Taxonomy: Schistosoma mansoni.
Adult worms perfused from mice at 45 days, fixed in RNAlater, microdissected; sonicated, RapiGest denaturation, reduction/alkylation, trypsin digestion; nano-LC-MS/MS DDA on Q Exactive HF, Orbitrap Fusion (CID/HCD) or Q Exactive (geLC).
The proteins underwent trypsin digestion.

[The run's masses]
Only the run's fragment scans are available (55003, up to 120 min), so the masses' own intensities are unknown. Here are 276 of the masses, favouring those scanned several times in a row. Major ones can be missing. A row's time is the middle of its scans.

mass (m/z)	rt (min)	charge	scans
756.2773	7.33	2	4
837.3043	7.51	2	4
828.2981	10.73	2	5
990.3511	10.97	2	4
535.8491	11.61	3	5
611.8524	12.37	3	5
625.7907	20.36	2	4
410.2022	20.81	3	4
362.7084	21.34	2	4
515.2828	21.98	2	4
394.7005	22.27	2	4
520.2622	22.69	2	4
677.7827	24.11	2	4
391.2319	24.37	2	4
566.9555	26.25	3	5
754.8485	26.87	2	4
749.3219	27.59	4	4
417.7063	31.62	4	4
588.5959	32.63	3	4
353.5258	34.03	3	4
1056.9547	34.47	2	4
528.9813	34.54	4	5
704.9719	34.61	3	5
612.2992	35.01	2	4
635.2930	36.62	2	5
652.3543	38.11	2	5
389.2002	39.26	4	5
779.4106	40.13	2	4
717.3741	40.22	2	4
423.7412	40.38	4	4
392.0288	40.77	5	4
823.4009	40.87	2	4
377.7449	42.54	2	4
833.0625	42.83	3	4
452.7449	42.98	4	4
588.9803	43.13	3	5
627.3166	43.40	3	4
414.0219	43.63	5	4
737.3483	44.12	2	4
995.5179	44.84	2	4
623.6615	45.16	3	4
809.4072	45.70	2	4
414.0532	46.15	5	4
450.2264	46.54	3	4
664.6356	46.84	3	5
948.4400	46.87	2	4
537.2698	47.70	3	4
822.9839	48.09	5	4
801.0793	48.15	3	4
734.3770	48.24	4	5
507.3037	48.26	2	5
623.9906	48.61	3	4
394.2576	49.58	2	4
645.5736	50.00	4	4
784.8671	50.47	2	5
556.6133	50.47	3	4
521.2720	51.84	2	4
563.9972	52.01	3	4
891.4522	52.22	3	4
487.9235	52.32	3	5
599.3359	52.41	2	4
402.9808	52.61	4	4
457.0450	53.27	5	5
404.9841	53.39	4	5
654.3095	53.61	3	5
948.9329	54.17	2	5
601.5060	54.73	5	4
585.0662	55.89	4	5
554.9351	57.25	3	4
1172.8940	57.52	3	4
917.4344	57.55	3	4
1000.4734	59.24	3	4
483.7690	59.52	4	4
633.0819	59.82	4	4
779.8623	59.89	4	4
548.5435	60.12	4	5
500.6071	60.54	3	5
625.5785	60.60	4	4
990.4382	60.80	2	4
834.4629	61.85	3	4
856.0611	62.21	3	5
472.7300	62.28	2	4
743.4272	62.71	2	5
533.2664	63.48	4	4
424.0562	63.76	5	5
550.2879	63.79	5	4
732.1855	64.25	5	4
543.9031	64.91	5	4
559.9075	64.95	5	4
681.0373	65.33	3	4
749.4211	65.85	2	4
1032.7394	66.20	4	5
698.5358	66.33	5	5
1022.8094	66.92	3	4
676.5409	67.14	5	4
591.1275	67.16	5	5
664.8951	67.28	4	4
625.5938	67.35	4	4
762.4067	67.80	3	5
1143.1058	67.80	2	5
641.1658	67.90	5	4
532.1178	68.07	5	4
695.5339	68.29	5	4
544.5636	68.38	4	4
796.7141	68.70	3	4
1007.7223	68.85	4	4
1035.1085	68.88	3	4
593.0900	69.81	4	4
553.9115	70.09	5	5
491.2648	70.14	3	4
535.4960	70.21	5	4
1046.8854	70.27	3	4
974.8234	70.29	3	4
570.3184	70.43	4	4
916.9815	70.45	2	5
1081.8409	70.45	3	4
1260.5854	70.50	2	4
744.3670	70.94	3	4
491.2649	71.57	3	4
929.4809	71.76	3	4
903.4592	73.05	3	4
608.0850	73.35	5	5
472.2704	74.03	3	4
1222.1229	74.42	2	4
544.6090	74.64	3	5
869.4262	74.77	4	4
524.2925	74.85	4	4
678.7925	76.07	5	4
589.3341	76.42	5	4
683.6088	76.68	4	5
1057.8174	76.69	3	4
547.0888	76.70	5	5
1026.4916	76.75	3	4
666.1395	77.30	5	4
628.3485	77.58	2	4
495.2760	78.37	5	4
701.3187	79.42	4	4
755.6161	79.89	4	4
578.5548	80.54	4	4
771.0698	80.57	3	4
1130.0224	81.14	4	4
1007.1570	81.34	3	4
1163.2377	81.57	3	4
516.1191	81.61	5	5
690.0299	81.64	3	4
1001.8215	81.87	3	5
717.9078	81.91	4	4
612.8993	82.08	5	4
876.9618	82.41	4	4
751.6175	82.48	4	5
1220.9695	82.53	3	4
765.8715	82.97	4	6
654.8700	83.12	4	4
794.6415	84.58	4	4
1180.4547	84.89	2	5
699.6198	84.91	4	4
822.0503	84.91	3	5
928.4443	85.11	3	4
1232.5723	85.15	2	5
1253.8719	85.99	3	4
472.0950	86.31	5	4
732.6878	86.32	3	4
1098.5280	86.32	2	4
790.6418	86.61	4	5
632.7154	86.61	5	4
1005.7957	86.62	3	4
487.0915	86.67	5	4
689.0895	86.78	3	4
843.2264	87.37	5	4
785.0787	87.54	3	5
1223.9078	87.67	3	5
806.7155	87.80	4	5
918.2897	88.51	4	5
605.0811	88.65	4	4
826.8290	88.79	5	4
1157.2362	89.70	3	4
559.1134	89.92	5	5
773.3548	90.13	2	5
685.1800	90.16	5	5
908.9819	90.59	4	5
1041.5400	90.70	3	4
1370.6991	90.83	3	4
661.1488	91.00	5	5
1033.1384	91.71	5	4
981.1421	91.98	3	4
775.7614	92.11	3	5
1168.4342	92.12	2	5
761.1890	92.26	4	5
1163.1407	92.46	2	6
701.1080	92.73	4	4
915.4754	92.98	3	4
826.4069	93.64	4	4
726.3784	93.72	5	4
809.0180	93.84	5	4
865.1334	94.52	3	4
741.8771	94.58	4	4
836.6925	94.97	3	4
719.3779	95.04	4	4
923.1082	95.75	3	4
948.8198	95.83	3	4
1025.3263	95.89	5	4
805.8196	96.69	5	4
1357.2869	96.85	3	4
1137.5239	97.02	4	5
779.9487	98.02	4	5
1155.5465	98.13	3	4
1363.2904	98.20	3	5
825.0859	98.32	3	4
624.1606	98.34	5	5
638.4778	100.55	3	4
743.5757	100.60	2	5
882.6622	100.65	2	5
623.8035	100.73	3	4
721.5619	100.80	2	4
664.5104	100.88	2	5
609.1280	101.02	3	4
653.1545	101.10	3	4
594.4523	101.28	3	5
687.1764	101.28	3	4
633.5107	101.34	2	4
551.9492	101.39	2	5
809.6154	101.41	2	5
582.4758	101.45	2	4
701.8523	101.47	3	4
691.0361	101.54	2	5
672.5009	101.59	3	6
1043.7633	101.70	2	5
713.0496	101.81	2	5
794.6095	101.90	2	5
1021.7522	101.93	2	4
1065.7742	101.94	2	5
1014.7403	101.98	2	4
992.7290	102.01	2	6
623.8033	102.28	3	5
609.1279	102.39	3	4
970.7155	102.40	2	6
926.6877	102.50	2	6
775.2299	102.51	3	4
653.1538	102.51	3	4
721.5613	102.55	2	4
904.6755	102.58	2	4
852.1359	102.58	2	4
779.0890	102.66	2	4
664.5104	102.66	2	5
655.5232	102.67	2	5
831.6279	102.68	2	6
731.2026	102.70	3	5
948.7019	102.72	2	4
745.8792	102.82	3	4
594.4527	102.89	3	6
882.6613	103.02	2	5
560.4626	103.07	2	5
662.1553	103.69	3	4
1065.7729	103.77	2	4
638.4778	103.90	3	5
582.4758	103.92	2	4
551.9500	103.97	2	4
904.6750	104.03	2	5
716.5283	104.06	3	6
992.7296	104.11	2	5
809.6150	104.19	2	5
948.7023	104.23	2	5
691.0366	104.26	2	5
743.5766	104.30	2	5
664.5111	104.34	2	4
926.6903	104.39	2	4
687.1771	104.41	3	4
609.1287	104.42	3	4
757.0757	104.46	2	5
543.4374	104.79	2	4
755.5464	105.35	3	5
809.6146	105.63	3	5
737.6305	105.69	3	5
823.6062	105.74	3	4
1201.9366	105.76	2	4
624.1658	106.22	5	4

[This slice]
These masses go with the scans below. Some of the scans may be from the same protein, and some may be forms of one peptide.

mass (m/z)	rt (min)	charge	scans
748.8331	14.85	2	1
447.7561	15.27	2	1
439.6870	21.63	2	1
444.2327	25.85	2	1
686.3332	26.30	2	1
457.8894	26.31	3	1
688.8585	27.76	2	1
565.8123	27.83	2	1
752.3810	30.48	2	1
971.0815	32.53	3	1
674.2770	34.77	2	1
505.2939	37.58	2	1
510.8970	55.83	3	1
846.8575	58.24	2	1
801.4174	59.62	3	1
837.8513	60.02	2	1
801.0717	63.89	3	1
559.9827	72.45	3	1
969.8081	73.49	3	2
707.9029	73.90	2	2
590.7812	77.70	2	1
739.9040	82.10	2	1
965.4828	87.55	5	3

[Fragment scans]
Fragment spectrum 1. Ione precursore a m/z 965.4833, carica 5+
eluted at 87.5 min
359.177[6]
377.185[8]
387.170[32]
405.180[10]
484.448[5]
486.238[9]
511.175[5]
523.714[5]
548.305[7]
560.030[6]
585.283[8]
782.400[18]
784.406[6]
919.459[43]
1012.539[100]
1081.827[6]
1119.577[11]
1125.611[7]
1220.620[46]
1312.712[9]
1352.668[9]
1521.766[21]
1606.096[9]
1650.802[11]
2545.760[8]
Peak labels: no ion series assigned
Likeliest peptide: no reliable match

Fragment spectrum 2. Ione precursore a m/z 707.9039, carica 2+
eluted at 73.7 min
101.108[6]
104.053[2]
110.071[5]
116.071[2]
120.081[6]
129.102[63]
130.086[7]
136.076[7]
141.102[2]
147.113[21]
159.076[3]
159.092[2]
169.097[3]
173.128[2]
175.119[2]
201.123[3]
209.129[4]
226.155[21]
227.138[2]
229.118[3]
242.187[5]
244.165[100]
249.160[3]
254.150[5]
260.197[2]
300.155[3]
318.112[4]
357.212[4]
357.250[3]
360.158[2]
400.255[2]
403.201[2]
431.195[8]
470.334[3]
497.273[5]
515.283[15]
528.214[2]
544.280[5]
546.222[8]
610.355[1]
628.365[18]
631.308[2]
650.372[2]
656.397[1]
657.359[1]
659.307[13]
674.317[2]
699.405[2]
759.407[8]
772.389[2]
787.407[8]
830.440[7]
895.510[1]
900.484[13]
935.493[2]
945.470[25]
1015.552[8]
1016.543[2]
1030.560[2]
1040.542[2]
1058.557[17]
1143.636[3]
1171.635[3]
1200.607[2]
Peak labels: 147.113 y1 +K | 244.165 y2 +P | 357.250 y3 +I | 470.334 y4 +L | 656.397 y6 +AD | 1015.552 y9 +DIM | 1143.636 y10 +K | 159.076 b2 +AS | 400.255 b4 +LK | 515.283 b5 +D | 628.365 b6 +I | 759.407 b7 +M | 830.440 b8 +A | 945.470 b9 +D | 1058.557 b10 +L | 1171.635 b11 +I | 129.102 y1-H2O | 130.086 y1-NH3 | 226.155 y2-H2O | 227.138 y2-NH3 | 254.150 b3-H2O | 497.273 b5-H2O | 610.355 b6-H2O | 1040.542 b10-H2O | 1030.560 a10 | 173.128 internal SL-CO | 201.123 internal SL | 229.118 internal DI | 242.187 internal LK | 300.155 internal ADL | 318.112 internal MAD | 357.212 internal LKD | 360.158 internal DIM | 431.195 internal DIMA | 101.108 immonium K | 104.053 immonium M
Likeliest peptide: ASLKDIMADLIPK
Reliability: 0.99
From: Citrate synthase (A0A3Q0KVH9)

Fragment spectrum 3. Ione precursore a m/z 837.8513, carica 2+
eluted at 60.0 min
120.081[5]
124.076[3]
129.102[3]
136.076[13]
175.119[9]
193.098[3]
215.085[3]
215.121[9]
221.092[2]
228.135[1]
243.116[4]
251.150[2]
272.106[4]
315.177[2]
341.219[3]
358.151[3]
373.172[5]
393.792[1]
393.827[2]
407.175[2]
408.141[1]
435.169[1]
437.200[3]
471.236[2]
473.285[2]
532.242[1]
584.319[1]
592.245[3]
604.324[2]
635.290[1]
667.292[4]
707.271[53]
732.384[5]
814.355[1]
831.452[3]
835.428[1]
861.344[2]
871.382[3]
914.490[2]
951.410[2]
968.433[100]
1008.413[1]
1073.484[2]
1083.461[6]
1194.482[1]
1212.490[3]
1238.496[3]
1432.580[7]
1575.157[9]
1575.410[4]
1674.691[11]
Peak labels: no ion series assigned
Likeliest peptide: no reliable match

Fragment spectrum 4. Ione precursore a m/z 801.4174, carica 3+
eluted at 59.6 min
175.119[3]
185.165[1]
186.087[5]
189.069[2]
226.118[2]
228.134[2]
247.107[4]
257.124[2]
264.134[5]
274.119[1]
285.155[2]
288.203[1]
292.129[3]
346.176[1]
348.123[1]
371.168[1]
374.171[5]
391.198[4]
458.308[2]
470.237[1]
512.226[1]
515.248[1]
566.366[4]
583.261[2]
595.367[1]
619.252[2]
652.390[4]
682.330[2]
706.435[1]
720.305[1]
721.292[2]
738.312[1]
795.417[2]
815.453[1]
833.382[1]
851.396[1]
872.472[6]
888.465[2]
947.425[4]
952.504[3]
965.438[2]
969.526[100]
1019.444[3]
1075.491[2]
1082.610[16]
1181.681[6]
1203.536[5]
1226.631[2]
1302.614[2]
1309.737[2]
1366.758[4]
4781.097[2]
Peak labels: 175.119 y1 +R | 288.203 y2 +L | 458.308 y4 +AV | 595.367 y5 +H | 652.390 y6 +G | 815.453 y7 +Y | 872.472 y8 +G | 969.526 y9 +P | 1082.610 y10 +I | 1181.681 y11 +V | 1309.737 y12 +Q | 1366.758 y13 +G | 292.129 b2 +QY | 391.198 b3 +V | 738.312 b6 +MDT | 851.396 b7 +L | 965.438 b8 +N | 952.504 y9-NH3 | 274.119 b2-H2O | 374.171 b3-NH3 | 619.252 b5-H2O | 720.305 b6-H2O | 721.292 b6-NH3 | 833.382 b7-H2O | 947.425 b8-H2O | 1019.444 b9-NH3 | 1075.491 b10-H2O | 1203.536 b11-H2O | 1302.614 b12-H2O | 264.134 a2 | 795.417 precursor-H2O+++ | 186.087 internal NA | 228.134 internal LN | 257.124 internal AGQ | 285.155 internal GQV | 348.123 internal MDT | 371.168 internal NAGQ | 512.226 internal PGYGH | 583.261 internal PGYGHA
Likeliest peptide: QYVMDTLNAGQVIPGYGHAVLR
Reliability: 0.99
From: Citrate synthase (A0A3Q0KVH9)

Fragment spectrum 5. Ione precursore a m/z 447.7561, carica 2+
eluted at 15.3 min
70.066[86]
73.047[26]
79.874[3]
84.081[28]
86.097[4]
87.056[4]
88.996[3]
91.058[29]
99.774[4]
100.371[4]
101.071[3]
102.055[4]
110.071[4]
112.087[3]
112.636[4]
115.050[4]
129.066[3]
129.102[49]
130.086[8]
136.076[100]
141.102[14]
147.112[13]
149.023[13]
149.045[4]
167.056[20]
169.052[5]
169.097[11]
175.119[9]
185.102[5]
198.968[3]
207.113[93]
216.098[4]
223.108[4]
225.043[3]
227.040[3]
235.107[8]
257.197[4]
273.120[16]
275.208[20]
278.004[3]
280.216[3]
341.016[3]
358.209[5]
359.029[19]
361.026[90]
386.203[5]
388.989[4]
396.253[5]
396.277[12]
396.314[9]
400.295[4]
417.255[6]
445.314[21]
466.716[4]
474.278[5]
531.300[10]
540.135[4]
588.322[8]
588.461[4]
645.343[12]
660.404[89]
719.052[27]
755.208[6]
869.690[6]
Peak labels: 147.112 y1 +K | 275.208 y2 +K | 445.314 y4 +GI | 660.404 y6 +SQ | 235.107 b2 +AY | 129.102 y1-H2O | 130.086 y1-NH3 | 257.197 y2-H2O | 207.113 a2 | 273.120 internal SQG | 386.203 internal SQGI | 84.081 immonium K-NH3 | 86.097 immonium L/I | 101.071 immonium Q | 136.076 immonium Y
Likeliest peptide: AYSQGIKK
Reliability: 0.90
From: Citrate synthase (A0A3Q0KVH9)

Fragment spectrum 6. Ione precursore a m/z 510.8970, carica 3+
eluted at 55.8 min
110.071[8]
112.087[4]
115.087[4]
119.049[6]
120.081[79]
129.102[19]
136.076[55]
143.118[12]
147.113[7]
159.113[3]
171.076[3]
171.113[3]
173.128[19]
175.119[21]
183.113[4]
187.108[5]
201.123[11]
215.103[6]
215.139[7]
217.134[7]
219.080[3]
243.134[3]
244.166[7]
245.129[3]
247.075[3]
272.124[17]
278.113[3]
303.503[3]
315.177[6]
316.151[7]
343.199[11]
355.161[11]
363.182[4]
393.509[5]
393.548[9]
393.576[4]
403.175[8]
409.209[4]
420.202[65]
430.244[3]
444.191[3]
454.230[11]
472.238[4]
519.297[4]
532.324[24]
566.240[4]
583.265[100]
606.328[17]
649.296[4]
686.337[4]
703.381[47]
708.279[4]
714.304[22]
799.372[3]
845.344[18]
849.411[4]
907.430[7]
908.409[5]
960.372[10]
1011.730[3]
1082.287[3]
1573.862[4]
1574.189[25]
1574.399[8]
Peak labels: 175.119 y1 +R | 363.182 y3 +GM | 420.202 y4 +G | 583.265 y5 +Y | 714.304 y6 +M | 845.344 y7 +M | 960.372 y8 +D | 272.124 b3 +VGD | 472.238 b5 +VT | 686.337 b7 +VD | 403.175 y4-NH3 | 566.240 y5-NH3 | 454.230 b5-H2O | 799.372 b8-H2O | 129.102 a2 | 173.128 internal VT-CO | 183.113 internal VT-H2O | 187.108 internal DV-CO | 201.123 internal VT | 215.103 internal DV | 219.080 internal DM-CO | 247.075 internal DM | 278.113 internal YGG | 316.151 internal DVT | 112.087 immonium R-NH3 | 136.076 immonium Y
Likeliest peptide: VGDVTVDMMYGGMR
Reliability: 0.98
From: Citrate synthase (A0A3Q0KVH9)

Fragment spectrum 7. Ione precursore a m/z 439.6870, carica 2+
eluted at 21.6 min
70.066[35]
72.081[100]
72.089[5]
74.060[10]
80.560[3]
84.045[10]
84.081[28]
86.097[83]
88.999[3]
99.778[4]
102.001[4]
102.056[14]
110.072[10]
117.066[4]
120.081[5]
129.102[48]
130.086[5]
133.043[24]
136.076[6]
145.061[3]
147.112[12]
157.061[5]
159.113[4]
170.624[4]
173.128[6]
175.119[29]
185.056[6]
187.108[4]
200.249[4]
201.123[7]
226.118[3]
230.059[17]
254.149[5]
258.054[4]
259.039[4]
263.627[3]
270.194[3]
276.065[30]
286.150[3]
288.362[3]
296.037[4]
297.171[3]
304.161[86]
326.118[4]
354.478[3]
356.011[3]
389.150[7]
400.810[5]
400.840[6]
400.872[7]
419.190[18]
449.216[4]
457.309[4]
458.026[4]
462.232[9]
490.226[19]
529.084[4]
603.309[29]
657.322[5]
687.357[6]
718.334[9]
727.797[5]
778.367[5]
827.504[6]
Peak labels: 175.119 y1 +R | 304.161 y2 +E | 419.190 y3 +D | 490.226 y4 +A | 603.309 y5 +L | 718.334 y6 +D | 276.065 b2 +C[Carbamidomethyl]D | 389.150 b3 +L | 286.150 y2-H2O | 258.054 b2-H2O | 133.043 a1 | 84.045 immonium E-H2O | 86.097 immonium L/I | 102.056 immonium E
Likeliest peptide: C[Carbamidomethyl]DLADER
Reliability: 0.99
From: small monomeric GTPase (G4VE67)

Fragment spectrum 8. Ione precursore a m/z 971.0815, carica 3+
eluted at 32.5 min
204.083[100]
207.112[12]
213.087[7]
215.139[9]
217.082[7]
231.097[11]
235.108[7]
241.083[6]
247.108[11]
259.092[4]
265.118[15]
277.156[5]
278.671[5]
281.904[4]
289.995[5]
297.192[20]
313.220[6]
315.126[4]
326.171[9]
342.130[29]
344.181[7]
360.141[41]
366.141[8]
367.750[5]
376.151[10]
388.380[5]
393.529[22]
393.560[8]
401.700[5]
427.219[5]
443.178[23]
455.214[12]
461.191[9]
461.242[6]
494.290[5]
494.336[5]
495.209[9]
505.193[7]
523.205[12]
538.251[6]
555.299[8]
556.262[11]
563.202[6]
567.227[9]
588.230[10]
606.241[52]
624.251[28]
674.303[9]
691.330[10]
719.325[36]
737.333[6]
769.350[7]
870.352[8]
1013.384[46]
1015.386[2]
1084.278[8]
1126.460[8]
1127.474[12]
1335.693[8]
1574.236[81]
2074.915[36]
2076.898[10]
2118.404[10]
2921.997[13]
Peak labels: no ion series assigned
Likeliest peptide: not identified

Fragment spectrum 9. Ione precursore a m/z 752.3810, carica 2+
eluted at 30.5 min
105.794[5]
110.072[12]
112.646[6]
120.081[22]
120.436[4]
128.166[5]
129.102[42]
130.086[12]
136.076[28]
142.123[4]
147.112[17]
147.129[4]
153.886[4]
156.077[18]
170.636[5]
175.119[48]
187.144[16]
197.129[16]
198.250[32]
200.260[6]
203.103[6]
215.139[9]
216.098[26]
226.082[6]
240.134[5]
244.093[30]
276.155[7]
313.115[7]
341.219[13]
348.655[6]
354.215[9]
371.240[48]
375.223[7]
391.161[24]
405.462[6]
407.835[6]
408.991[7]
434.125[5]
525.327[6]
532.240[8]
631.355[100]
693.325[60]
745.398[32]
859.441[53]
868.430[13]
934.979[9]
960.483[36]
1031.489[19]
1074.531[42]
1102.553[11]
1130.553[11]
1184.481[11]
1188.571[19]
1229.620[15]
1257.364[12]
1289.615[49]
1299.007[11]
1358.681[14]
Peak labels: 175.119 y1 +R | 371.240 y3 +PV | 631.355 y5 +PY | 745.398 y6 +N | 859.441 y7 +N | 960.483 y8 +T | 1074.531 y9 +N | 1188.571 y10 +N | 1289.615 y11 +T | 215.139 b2 +IT | 354.215 y3-NH3 | 197.129 b2-H2O | 187.144 a2 | 203.103 internal TT | 216.098 internal TN | 136.076 immonium Y
Likeliest peptide: ITTNNTNNPYPVR
Reliability: 0.99
From: Similar to Serine-rich adhesin for platelets (A0A3Q0KQ10)

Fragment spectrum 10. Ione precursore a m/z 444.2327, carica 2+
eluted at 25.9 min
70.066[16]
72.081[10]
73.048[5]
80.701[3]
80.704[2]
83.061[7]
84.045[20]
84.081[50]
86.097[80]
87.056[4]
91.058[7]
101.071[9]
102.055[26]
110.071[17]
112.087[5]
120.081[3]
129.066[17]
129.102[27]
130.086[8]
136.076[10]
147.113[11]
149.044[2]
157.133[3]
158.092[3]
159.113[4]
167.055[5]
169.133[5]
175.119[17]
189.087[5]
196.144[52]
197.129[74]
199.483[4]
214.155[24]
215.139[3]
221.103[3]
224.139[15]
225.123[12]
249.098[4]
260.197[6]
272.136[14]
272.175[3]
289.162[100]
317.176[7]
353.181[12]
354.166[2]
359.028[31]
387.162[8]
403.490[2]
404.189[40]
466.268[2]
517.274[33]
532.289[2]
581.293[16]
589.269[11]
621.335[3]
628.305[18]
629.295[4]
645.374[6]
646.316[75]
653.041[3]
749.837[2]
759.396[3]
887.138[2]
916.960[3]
Peak labels: 175.119 y1 +R | 289.162 y2 +N | 404.189 y3 +D | 517.274 y4 +I | 646.316 y5 +E | 759.396 y6 +I | 158.092 y1-NH3 | 272.136 y2-NH3 | 387.162 y3-NH3 | 628.305 y5-H2O | 629.295 y5-NH3 | 224.139 b2-H2O | 225.123 b2-NH3 | 353.181 b3-H2O | 354.166 b3-NH3 | 466.268 b4-H2O | 581.293 b5-H2O | 101.071 a1 | 214.155 a2 | 84.045 immonium E-H2O | 86.097 immonium L/I | 87.056 immonium N | 102.055 immonium E | 112.087 immonium R-NH3
Likeliest peptide: QIEIDNR
Reliability: 0.99
From: small monomeric GTPase (G4VE67)

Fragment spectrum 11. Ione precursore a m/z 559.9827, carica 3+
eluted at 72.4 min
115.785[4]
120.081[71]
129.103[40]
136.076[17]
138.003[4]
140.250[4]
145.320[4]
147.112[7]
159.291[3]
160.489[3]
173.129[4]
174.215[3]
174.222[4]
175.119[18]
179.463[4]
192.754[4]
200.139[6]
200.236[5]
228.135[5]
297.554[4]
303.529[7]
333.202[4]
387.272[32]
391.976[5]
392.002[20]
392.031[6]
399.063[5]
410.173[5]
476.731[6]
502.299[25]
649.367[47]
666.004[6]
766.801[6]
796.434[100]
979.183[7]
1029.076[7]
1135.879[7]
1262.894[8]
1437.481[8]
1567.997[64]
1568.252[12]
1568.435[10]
Peak labels: 175.119 y1 +R | 387.272 y3 +LV | 502.299 y4 +D | 649.367 y5 +F | 796.434 y6 +F | 200.139 b2 +AK | 228.135 internal IN | 410.173 internal FFD | 120.081 immonium F
Likeliest peptide: AKINVNEIFFDLVR
Reliability: 0.90
From: small monomeric GTPase (G4VE67)

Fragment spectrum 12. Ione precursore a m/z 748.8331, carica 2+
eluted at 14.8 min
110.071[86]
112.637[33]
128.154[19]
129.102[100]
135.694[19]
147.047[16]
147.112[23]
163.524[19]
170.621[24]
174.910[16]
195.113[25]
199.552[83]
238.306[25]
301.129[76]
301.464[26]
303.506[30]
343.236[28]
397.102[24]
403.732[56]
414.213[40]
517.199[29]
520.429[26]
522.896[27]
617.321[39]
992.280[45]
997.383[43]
Peak labels: no ion series assigned
Likeliest peptide: none found

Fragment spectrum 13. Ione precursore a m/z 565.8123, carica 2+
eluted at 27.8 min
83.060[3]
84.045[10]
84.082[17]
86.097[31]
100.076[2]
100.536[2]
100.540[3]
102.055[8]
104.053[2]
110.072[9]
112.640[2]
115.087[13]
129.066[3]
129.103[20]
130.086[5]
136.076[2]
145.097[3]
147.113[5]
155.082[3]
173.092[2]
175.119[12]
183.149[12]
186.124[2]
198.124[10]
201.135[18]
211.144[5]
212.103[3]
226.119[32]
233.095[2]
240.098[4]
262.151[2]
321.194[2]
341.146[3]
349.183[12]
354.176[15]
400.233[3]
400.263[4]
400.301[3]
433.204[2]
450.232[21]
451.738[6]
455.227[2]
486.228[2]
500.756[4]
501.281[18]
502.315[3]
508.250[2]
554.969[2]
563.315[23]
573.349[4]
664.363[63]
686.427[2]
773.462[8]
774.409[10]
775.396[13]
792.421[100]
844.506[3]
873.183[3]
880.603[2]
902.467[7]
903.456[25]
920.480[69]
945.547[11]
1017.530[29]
Peak labels: 175.119 y1 +R | 262.151 y2 +S | 349.183 y3 +S | 450.232 y4 +T | 563.315 y5 +L | 664.363 y6 +T | 792.421 y7 +Q | 920.480 y8 +Q | 1017.530 y9 +P | 211.144 b2 +LP | 433.204 y4-NH3 | 774.409 y7-H2O | 775.396 y7-NH3 | 902.467 y8-H2O | 903.456 y8-NH3 | 451.738 y8-H2O++ | 500.756 y9-NH3++ | 321.194 b3-H2O | 183.149 a2 | 198.124 internal PQ-CO | 226.119 internal PQ | 354.176 internal PQQ | 455.227 internal PQQT | 84.045 immonium Q-NH3 | 86.097 immonium L/I
Likeliest peptide: LPQQTLTSSR
Reliability: 0.99
From: Rgpr-related (A0A3Q0KKE7)

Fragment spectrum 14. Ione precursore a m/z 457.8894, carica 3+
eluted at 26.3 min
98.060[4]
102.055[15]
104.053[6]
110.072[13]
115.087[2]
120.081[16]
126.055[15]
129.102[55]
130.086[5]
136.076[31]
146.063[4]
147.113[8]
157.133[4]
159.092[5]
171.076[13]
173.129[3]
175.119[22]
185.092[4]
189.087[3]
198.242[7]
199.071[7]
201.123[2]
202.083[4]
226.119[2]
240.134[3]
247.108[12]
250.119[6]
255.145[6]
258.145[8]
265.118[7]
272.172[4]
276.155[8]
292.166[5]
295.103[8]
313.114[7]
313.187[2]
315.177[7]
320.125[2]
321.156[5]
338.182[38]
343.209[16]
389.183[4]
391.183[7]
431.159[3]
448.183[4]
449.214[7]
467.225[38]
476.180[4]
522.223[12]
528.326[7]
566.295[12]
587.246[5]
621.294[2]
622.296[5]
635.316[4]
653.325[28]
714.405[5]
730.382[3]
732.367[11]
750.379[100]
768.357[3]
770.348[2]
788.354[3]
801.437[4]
Peak labels: 175.119 y1 +R | 338.182 y2 +Y | 467.225 y3 +E | 566.295 y4 +V | 653.325 y5 +S | 750.379 y6 +P | 321.156 y2-NH3 | 449.214 y3-H2O | 635.316 y5-H2O | 732.367 y6-H2O | 199.071 b2-H2O | 313.114 b3-H2O | 476.180 b4-H2O | 788.354 b7-H2O | 102.055 a1 | 189.087 a2 | 185.092 internal PS | 202.083 internal SN | 292.166 internal YK | 313.187 internal KPS | 136.076 immonium Y
Likeliest peptide: ESNYKPSVEYR
Reliability: 0.99
From: Rgpr-related (A0A3Q0KKE7)

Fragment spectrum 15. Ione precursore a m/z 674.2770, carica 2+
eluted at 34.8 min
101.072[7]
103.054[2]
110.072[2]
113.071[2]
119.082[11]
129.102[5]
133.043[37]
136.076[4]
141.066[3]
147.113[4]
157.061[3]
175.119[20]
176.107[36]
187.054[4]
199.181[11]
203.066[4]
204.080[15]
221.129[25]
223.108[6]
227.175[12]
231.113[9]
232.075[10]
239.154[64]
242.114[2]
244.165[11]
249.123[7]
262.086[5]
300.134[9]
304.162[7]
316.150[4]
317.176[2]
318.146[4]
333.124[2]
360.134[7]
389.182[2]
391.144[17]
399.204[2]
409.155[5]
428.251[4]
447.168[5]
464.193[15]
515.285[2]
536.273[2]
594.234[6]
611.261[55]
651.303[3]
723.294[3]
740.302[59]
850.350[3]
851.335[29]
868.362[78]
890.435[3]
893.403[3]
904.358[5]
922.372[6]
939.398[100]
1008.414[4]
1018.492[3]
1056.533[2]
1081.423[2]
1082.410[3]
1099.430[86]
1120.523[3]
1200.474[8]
Peak labels: 175.119 y1 +R | 304.162 y2 +E | 464.193 y3 +C[Carbamidomethyl] | 611.261 y4 +F | 740.302 y5 +E | 868.362 y6 +Q | 939.398 y7 +A | 1099.430 y8 +C[Carbamidomethyl] | 1200.474 y9 +T | 249.123 b2 +FT | 409.155 b3 +C[Carbamidomethyl] | 447.168 y3-NH3 | 594.234 y4-NH3 | 850.350 y6-H2O | 851.335 y6-NH3 | 922.372 y7-NH3 | 1081.423 y8-H2O | 1082.410 y8-NH3 | 231.113 b2-H2O | 391.144 b3-H2O | 221.129 a2 | 204.080 internal C[Carbamidomethyl]A-CO | 232.075 internal C[Carbamidomethyl]A | 262.086 internal TC[Carbamidomethyl] | 333.124 internal TC[Carbamidomethyl]A | 360.134 internal C[Carbamidomethyl]AQ | 101.072 immonium Q | 133.043 immonium C(cam)
Likeliest peptide: FTC[Carbamidomethyl]AQEFC[Carbamidomethyl]ER
Reliability: 0.99
From: Citrate synthase (A0A3Q0KVH9)
Apparently also in the isolation window: LLVQNQDEM[Oxidation]IK, 2+, precursor 673.85. Ions: 147.113 y1 | 227.175 b2 | 536.273 y4 | 651.303 y5 | 893.403 y7 | 1120.523 y9

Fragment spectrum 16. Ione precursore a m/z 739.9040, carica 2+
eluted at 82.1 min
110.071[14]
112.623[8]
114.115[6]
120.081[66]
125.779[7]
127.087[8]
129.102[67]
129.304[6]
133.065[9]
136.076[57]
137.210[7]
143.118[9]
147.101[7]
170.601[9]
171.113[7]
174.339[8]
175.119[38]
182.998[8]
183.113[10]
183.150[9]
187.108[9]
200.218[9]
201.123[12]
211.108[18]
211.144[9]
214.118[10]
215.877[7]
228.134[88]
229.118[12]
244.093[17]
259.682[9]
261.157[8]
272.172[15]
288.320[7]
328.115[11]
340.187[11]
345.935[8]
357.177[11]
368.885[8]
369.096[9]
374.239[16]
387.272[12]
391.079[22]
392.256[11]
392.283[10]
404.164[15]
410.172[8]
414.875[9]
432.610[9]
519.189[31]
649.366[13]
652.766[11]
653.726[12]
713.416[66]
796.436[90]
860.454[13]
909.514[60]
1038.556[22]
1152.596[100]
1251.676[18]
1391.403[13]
Against scan 11, this peptide measures about 199.13 Da lighter. The peaks in common include that scan's y1, y3, y5 and y6.
Peak labels: 175.119 y1 +R | 387.272 y3 +LV | 649.366 y5 +FD | 796.436 y6 +F | 909.514 y7 +I | 1038.556 y8 +E | 1152.596 y9 +N | 1251.676 y10 +V | 228.134 b2 +IN | 211.108 b2-NH3 | 201.123 internal DL-CO | 214.118 internal NV | 229.118 internal DL | 244.093 internal NE | 261.157 internal IF | 357.177 internal NEI | 410.172 internal FFD | 120.081 immonium F
Likeliest peptide: INVNEIFFDLVR
Reliability: 0.99
From: small monomeric GTPase (G4VE67)

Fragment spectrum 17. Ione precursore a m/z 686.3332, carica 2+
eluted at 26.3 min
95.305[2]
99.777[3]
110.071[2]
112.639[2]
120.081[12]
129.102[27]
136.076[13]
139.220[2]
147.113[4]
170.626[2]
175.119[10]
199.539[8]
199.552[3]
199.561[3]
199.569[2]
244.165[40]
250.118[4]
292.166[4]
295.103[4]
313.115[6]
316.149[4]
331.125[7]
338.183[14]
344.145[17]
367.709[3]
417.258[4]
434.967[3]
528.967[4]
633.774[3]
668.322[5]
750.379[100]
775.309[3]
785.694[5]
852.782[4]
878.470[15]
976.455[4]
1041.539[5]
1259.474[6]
The same neutral mass as scan 14, at another charge and at about the same time. Recurring here: scan 14's y1, y2 and y6.
Peak labels: 175.119 y1 +R | 338.183 y2 +Y | 750.379 y6 | 878.470 y7 +K | 1041.539 y8 +Y | 331.125 b3 +ESN | 313.115 b3-H2O | 292.166 internal YK | 316.149 internal SVE | 136.076 immonium Y
Likeliest peptide: ESNYKPSVEYR
Reliability: 0.99
From: Rgpr-related (A0A3Q0KKE7)

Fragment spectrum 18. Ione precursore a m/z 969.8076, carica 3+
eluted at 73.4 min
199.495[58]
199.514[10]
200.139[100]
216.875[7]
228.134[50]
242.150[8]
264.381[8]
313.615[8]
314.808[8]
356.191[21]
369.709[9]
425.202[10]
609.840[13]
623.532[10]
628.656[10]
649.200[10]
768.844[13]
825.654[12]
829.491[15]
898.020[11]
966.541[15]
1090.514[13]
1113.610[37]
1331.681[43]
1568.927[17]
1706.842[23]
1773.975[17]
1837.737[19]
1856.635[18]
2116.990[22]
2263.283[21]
Peak labels: 829.491 y7 | 966.541 y8 +H | 1113.610 y9 +F | 1331.681 y11 +SM | 228.134 b2 +NI | 356.191 b3 +Q | 200.139 a2 | 242.150 internal IQ
Likeliest peptide: NIQPENETYLC[Carbamidomethyl]TLSMFHSLNLINR
Reliability: 0.90
From: Phosphodiesterase (A0A3Q0KMK5)

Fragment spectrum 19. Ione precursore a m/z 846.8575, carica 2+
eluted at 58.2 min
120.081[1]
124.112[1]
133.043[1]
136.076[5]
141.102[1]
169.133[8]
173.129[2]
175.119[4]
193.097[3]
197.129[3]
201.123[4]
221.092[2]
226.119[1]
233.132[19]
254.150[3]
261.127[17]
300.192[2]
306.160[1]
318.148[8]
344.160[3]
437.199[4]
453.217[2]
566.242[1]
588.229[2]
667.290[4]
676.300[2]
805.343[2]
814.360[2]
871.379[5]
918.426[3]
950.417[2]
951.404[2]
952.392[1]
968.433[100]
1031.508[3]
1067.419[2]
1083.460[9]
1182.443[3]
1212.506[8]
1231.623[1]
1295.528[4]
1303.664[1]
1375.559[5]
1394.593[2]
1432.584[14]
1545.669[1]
Peak labels: 175.119 y1 +R | 306.160 y2 +M | 437.199 y3 +M | 566.242 y4 +E | 667.290 y5 +T | 814.360 y6 +F | 871.379 y7 +G | 968.433 y8 +P | 1083.460 y9 +D | 1212.506 y10 +E | 1375.559 y11 +Y | 1432.584 y12 +G | 1545.669 y13 +L | 261.127 b2 +M[Oxidation]L | 318.148 b3 +G | 950.417 y8-H2O | 951.404 y8-NH3 | 197.129 b2-CH4SO | 254.150 b3-CH4SO | 233.132 a2 | 193.097 internal GY-CO | 221.092 internal GY | 120.081 immonium F | 136.076 immonium Y
Likeliest peptide: M[Oxidation]LGYEDPGFTEMMR
Reliability: 0.99
From: Citrate synthase (A0A3Q0KVH9)
Apparently also in the isolation window: DIC[Carbamidomethyl]ASLLLESGNNER, 2+, precursor 845.91. Ions: 676.300 y6 | 805.343 y7 | 918.426 y8 | 1031.508 y9 | 1231.623 y11

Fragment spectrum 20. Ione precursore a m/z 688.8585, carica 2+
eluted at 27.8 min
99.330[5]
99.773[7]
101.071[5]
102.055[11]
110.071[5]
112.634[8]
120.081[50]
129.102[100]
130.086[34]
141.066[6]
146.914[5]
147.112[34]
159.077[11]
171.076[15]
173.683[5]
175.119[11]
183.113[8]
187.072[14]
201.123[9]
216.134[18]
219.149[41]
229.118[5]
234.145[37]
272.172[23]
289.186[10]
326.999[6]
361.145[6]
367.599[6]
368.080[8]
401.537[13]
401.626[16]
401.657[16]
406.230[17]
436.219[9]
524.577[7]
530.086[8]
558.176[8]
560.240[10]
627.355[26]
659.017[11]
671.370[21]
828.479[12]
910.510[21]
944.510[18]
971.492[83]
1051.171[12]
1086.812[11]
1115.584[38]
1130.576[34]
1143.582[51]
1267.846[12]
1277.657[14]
Peak labels: 147.112 y1 +K | 234.145 y2 +S | 406.230 y4 +TA | 944.510 y9 | 1130.576 y11 +GE | 1277.657 y12 +F | 971.492 b9 | 1143.582 b11 +TA | 129.102 y1-H2O | 130.086 y1-NH3 | 216.134 y2-H2O | 219.149 a2 | 1115.584 a11 | 141.066 internal AS-H2O | 159.077 internal AS | 187.072 internal GE | 102.055 immonium E | 120.081 immonium F
Likeliest peptide: VFGEARPVDTASK
Reliability: 0.80
From: Putative eukaryotic translation initiation factor 4b/4h (G4VM15), if the peptide is right

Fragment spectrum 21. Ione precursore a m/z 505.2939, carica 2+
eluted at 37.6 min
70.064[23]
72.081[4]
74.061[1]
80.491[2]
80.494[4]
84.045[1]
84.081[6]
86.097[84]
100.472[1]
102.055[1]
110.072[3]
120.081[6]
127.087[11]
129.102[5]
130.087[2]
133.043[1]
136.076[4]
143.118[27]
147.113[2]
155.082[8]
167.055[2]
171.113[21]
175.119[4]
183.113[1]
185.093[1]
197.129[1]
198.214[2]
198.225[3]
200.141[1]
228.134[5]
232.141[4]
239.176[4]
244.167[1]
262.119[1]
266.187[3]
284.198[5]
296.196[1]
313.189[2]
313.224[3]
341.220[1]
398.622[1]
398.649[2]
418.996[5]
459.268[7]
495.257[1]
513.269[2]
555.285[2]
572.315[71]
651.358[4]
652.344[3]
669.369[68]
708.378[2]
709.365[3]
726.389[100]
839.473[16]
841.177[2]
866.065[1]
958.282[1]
Peak labels: no ion series assigned
Likeliest peptide: none found

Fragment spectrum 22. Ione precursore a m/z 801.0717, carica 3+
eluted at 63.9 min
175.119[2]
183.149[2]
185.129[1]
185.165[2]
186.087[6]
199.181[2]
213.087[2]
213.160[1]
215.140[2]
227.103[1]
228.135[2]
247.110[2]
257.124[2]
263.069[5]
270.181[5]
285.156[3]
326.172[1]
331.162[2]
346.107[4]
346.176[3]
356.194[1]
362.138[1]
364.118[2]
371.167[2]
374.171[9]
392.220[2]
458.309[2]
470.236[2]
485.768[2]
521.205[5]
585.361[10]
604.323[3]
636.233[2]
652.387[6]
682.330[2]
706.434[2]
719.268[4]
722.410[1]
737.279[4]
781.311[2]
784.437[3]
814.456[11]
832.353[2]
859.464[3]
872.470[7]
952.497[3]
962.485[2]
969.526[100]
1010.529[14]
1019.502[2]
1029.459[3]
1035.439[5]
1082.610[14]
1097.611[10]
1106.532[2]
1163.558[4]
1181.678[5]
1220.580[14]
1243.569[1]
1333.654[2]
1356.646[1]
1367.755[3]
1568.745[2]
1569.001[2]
Against scan 4, this peptide measures about 1.04 Da lighter. Recurring here: that scan's y1, y4, y6, y8, y9, y10 and y11. Shifted by that mass: scan 4's b6 to 737.279.
Peak labels: 175.119 y1 +R | 458.309 y4 +AVL | 652.387 y6 +GH | 872.470 y8 +GY | 969.526 y9 +P | 1082.610 y10 +I | 1181.678 y11 +V | 374.171 b3 +[Gln->pyro-Glu]-QYV | 521.205 b4 +M[Oxidation] | 636.233 b5 +D | 737.279 b6 +T | 1035.439 b9 +LNA | 952.497 y9-NH3 | 719.268 b6-H2O | 832.353 b7-H2O | 1568.745 b15-H2O | 247.110 a2 | 346.176 a3 | 185.165 internal VI-CO | 186.087 internal NA | 213.160 internal VI | 215.140 internal TL | 228.135 internal LN | 257.124 internal AGQ | 263.069 internal M[Oxidation]D | 285.156 internal GQV | 346.107 internal M[Oxidation]DT-H2O | 356.194 internal LNAG | 362.138 internal VM[Oxidation]D | 364.118 internal M[Oxidation]DT | 371.167 internal NAGQ
Likeliest peptide: [Gln->pyro-Glu]-QYVM[Oxidation]DTLNAGQVIPGYGHAVLR
Reliability: 0.99
From: Citrate synthase (A0A3Q0KVH9)
Apparently also in the isolation window: VGIIGGSGFDDPDLLK, 2+, precursor 801.92. Ions: 270.181 b3 | 585.361 y5 | 962.485 y8 | 1019.502 y9 | 1106.532 y10 | 1163.558 y11 | 1220.580 y12 | 1333.654 y13

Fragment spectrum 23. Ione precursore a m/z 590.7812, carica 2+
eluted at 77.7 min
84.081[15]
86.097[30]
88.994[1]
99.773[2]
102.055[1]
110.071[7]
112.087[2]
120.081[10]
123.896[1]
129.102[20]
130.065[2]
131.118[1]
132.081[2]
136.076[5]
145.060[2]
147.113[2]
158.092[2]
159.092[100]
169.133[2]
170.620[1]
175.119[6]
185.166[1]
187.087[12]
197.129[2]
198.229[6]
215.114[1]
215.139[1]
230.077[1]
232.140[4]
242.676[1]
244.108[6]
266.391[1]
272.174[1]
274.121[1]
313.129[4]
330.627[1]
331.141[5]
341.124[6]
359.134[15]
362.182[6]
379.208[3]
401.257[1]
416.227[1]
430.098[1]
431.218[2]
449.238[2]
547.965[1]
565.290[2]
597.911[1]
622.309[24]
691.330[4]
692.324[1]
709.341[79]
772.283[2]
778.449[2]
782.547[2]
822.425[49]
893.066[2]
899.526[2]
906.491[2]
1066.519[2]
Peak labels: 175.119 y1 +R | 232.140 y2 +G | 379.208 y3 +F | 565.290 y4 +W | 622.309 y5 +G | 709.341 y6 +S | 822.425 y7 +L | 359.134 b3 +DGW | 158.092 y1-NH3 | 215.114 y2-NH3 | 362.182 y3-NH3 | 691.330 y6-H2O | 341.124 b3-H2O | 145.060 a2 | 331.141 a3 | 244.108 internal GW | 86.097 immonium L/I | 112.087 immonium R-NH3 | 120.081 immonium F | 159.092 immonium W
Likeliest peptide: DGWLSGWFGR
Reliability: 0.99
From: Rgpr-related (A0A3Q0KKE7)

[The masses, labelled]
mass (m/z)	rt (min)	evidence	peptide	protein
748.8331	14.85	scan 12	no label	-
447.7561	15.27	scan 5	AYSQGIKK	Citrate synthase (A0A3Q0KVH9)
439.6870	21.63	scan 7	C[Carbamidomethyl]DLADER	small monomeric GTPase (G4VE67)
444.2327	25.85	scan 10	QIEIDNR	small monomeric GTPase (G4VE67)
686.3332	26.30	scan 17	ESNYKPSVEYR	Rgpr-related (A0A3Q0KKE7)
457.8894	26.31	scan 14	ESNYKPSVEYR	Rgpr-related (A0A3Q0KKE7)
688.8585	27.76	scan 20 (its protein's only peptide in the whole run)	VFGEARPVDTASK (uncertain)	Putative eukaryotic translation initiation factor 4b/4h (G4VM15), if the peptide is right (rests on one peptide)
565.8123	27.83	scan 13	LPQQTLTSSR	Rgpr-related (A0A3Q0KKE7)
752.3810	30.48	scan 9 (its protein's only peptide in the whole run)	ITTNNTNNPYPVR	Similar to Serine-rich adhesin for platelets (A0A3Q0KQ10) (rests on one peptide)
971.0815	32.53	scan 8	no label	-
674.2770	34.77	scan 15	FTC[Carbamidomethyl]AQEFC[Carbamidomethyl]ER	Citrate synthase (A0A3Q0KVH9)
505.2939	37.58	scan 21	no label	-
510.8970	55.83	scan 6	VGDVTVDMMYGGMR	Citrate synthase (A0A3Q0KVH9)
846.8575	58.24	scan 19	M[Oxidation]LGYEDPGFTEMMR	Citrate synthase (A0A3Q0KVH9)
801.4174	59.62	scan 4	QYVMDTLNAGQVIPGYGHAVLR	Citrate synthase (A0A3Q0KVH9)
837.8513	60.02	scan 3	no label	-
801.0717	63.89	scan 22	[Gln->pyro-Glu]-QYVM[Oxidation]DTLNAGQVIPGYGHAVLR	Citrate synthase (A0A3Q0KVH9)
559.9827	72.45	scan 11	AKINVNEIFFDLVR	small monomeric GTPase (G4VE67)
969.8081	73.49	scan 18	NIQPENETYLC[Carbamidomethyl]TLSMFHSLNLINR	Phosphodiesterase (A0A3Q0KMK5)
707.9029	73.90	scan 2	ASLKDIMADLIPK	Citrate synthase (A0A3Q0KVH9)
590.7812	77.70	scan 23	DGWLSGWFGR	Rgpr-related (A0A3Q0KKE7)
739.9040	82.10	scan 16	INVNEIFFDLVR	small monomeric GTPase (G4VE67)
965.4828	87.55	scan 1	no label	-

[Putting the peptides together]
- Scans 2, 4, 5, 6, 15, 19 and 22: 6 peptides of Citrate synthase (A0A3Q0KVH9). These scans cover residues 32-44, 61-74, 185-192, 244-257, 331-352 and 358-367 of its 470 residues.
- Scans 7, 10, 11 and 16: 4 peptides of small monomeric GTPase (G4VE67). These scans cover residues 43-49, 118-124 and 149-162 of its 183 residues.
- Scans 13, 14, 17 and 23: 3 peptides of Rgpr-related (A0A3Q0KKE7). These scans cover residues 119-128, 1002-1012 and 1370-1379 of its 1517 residues.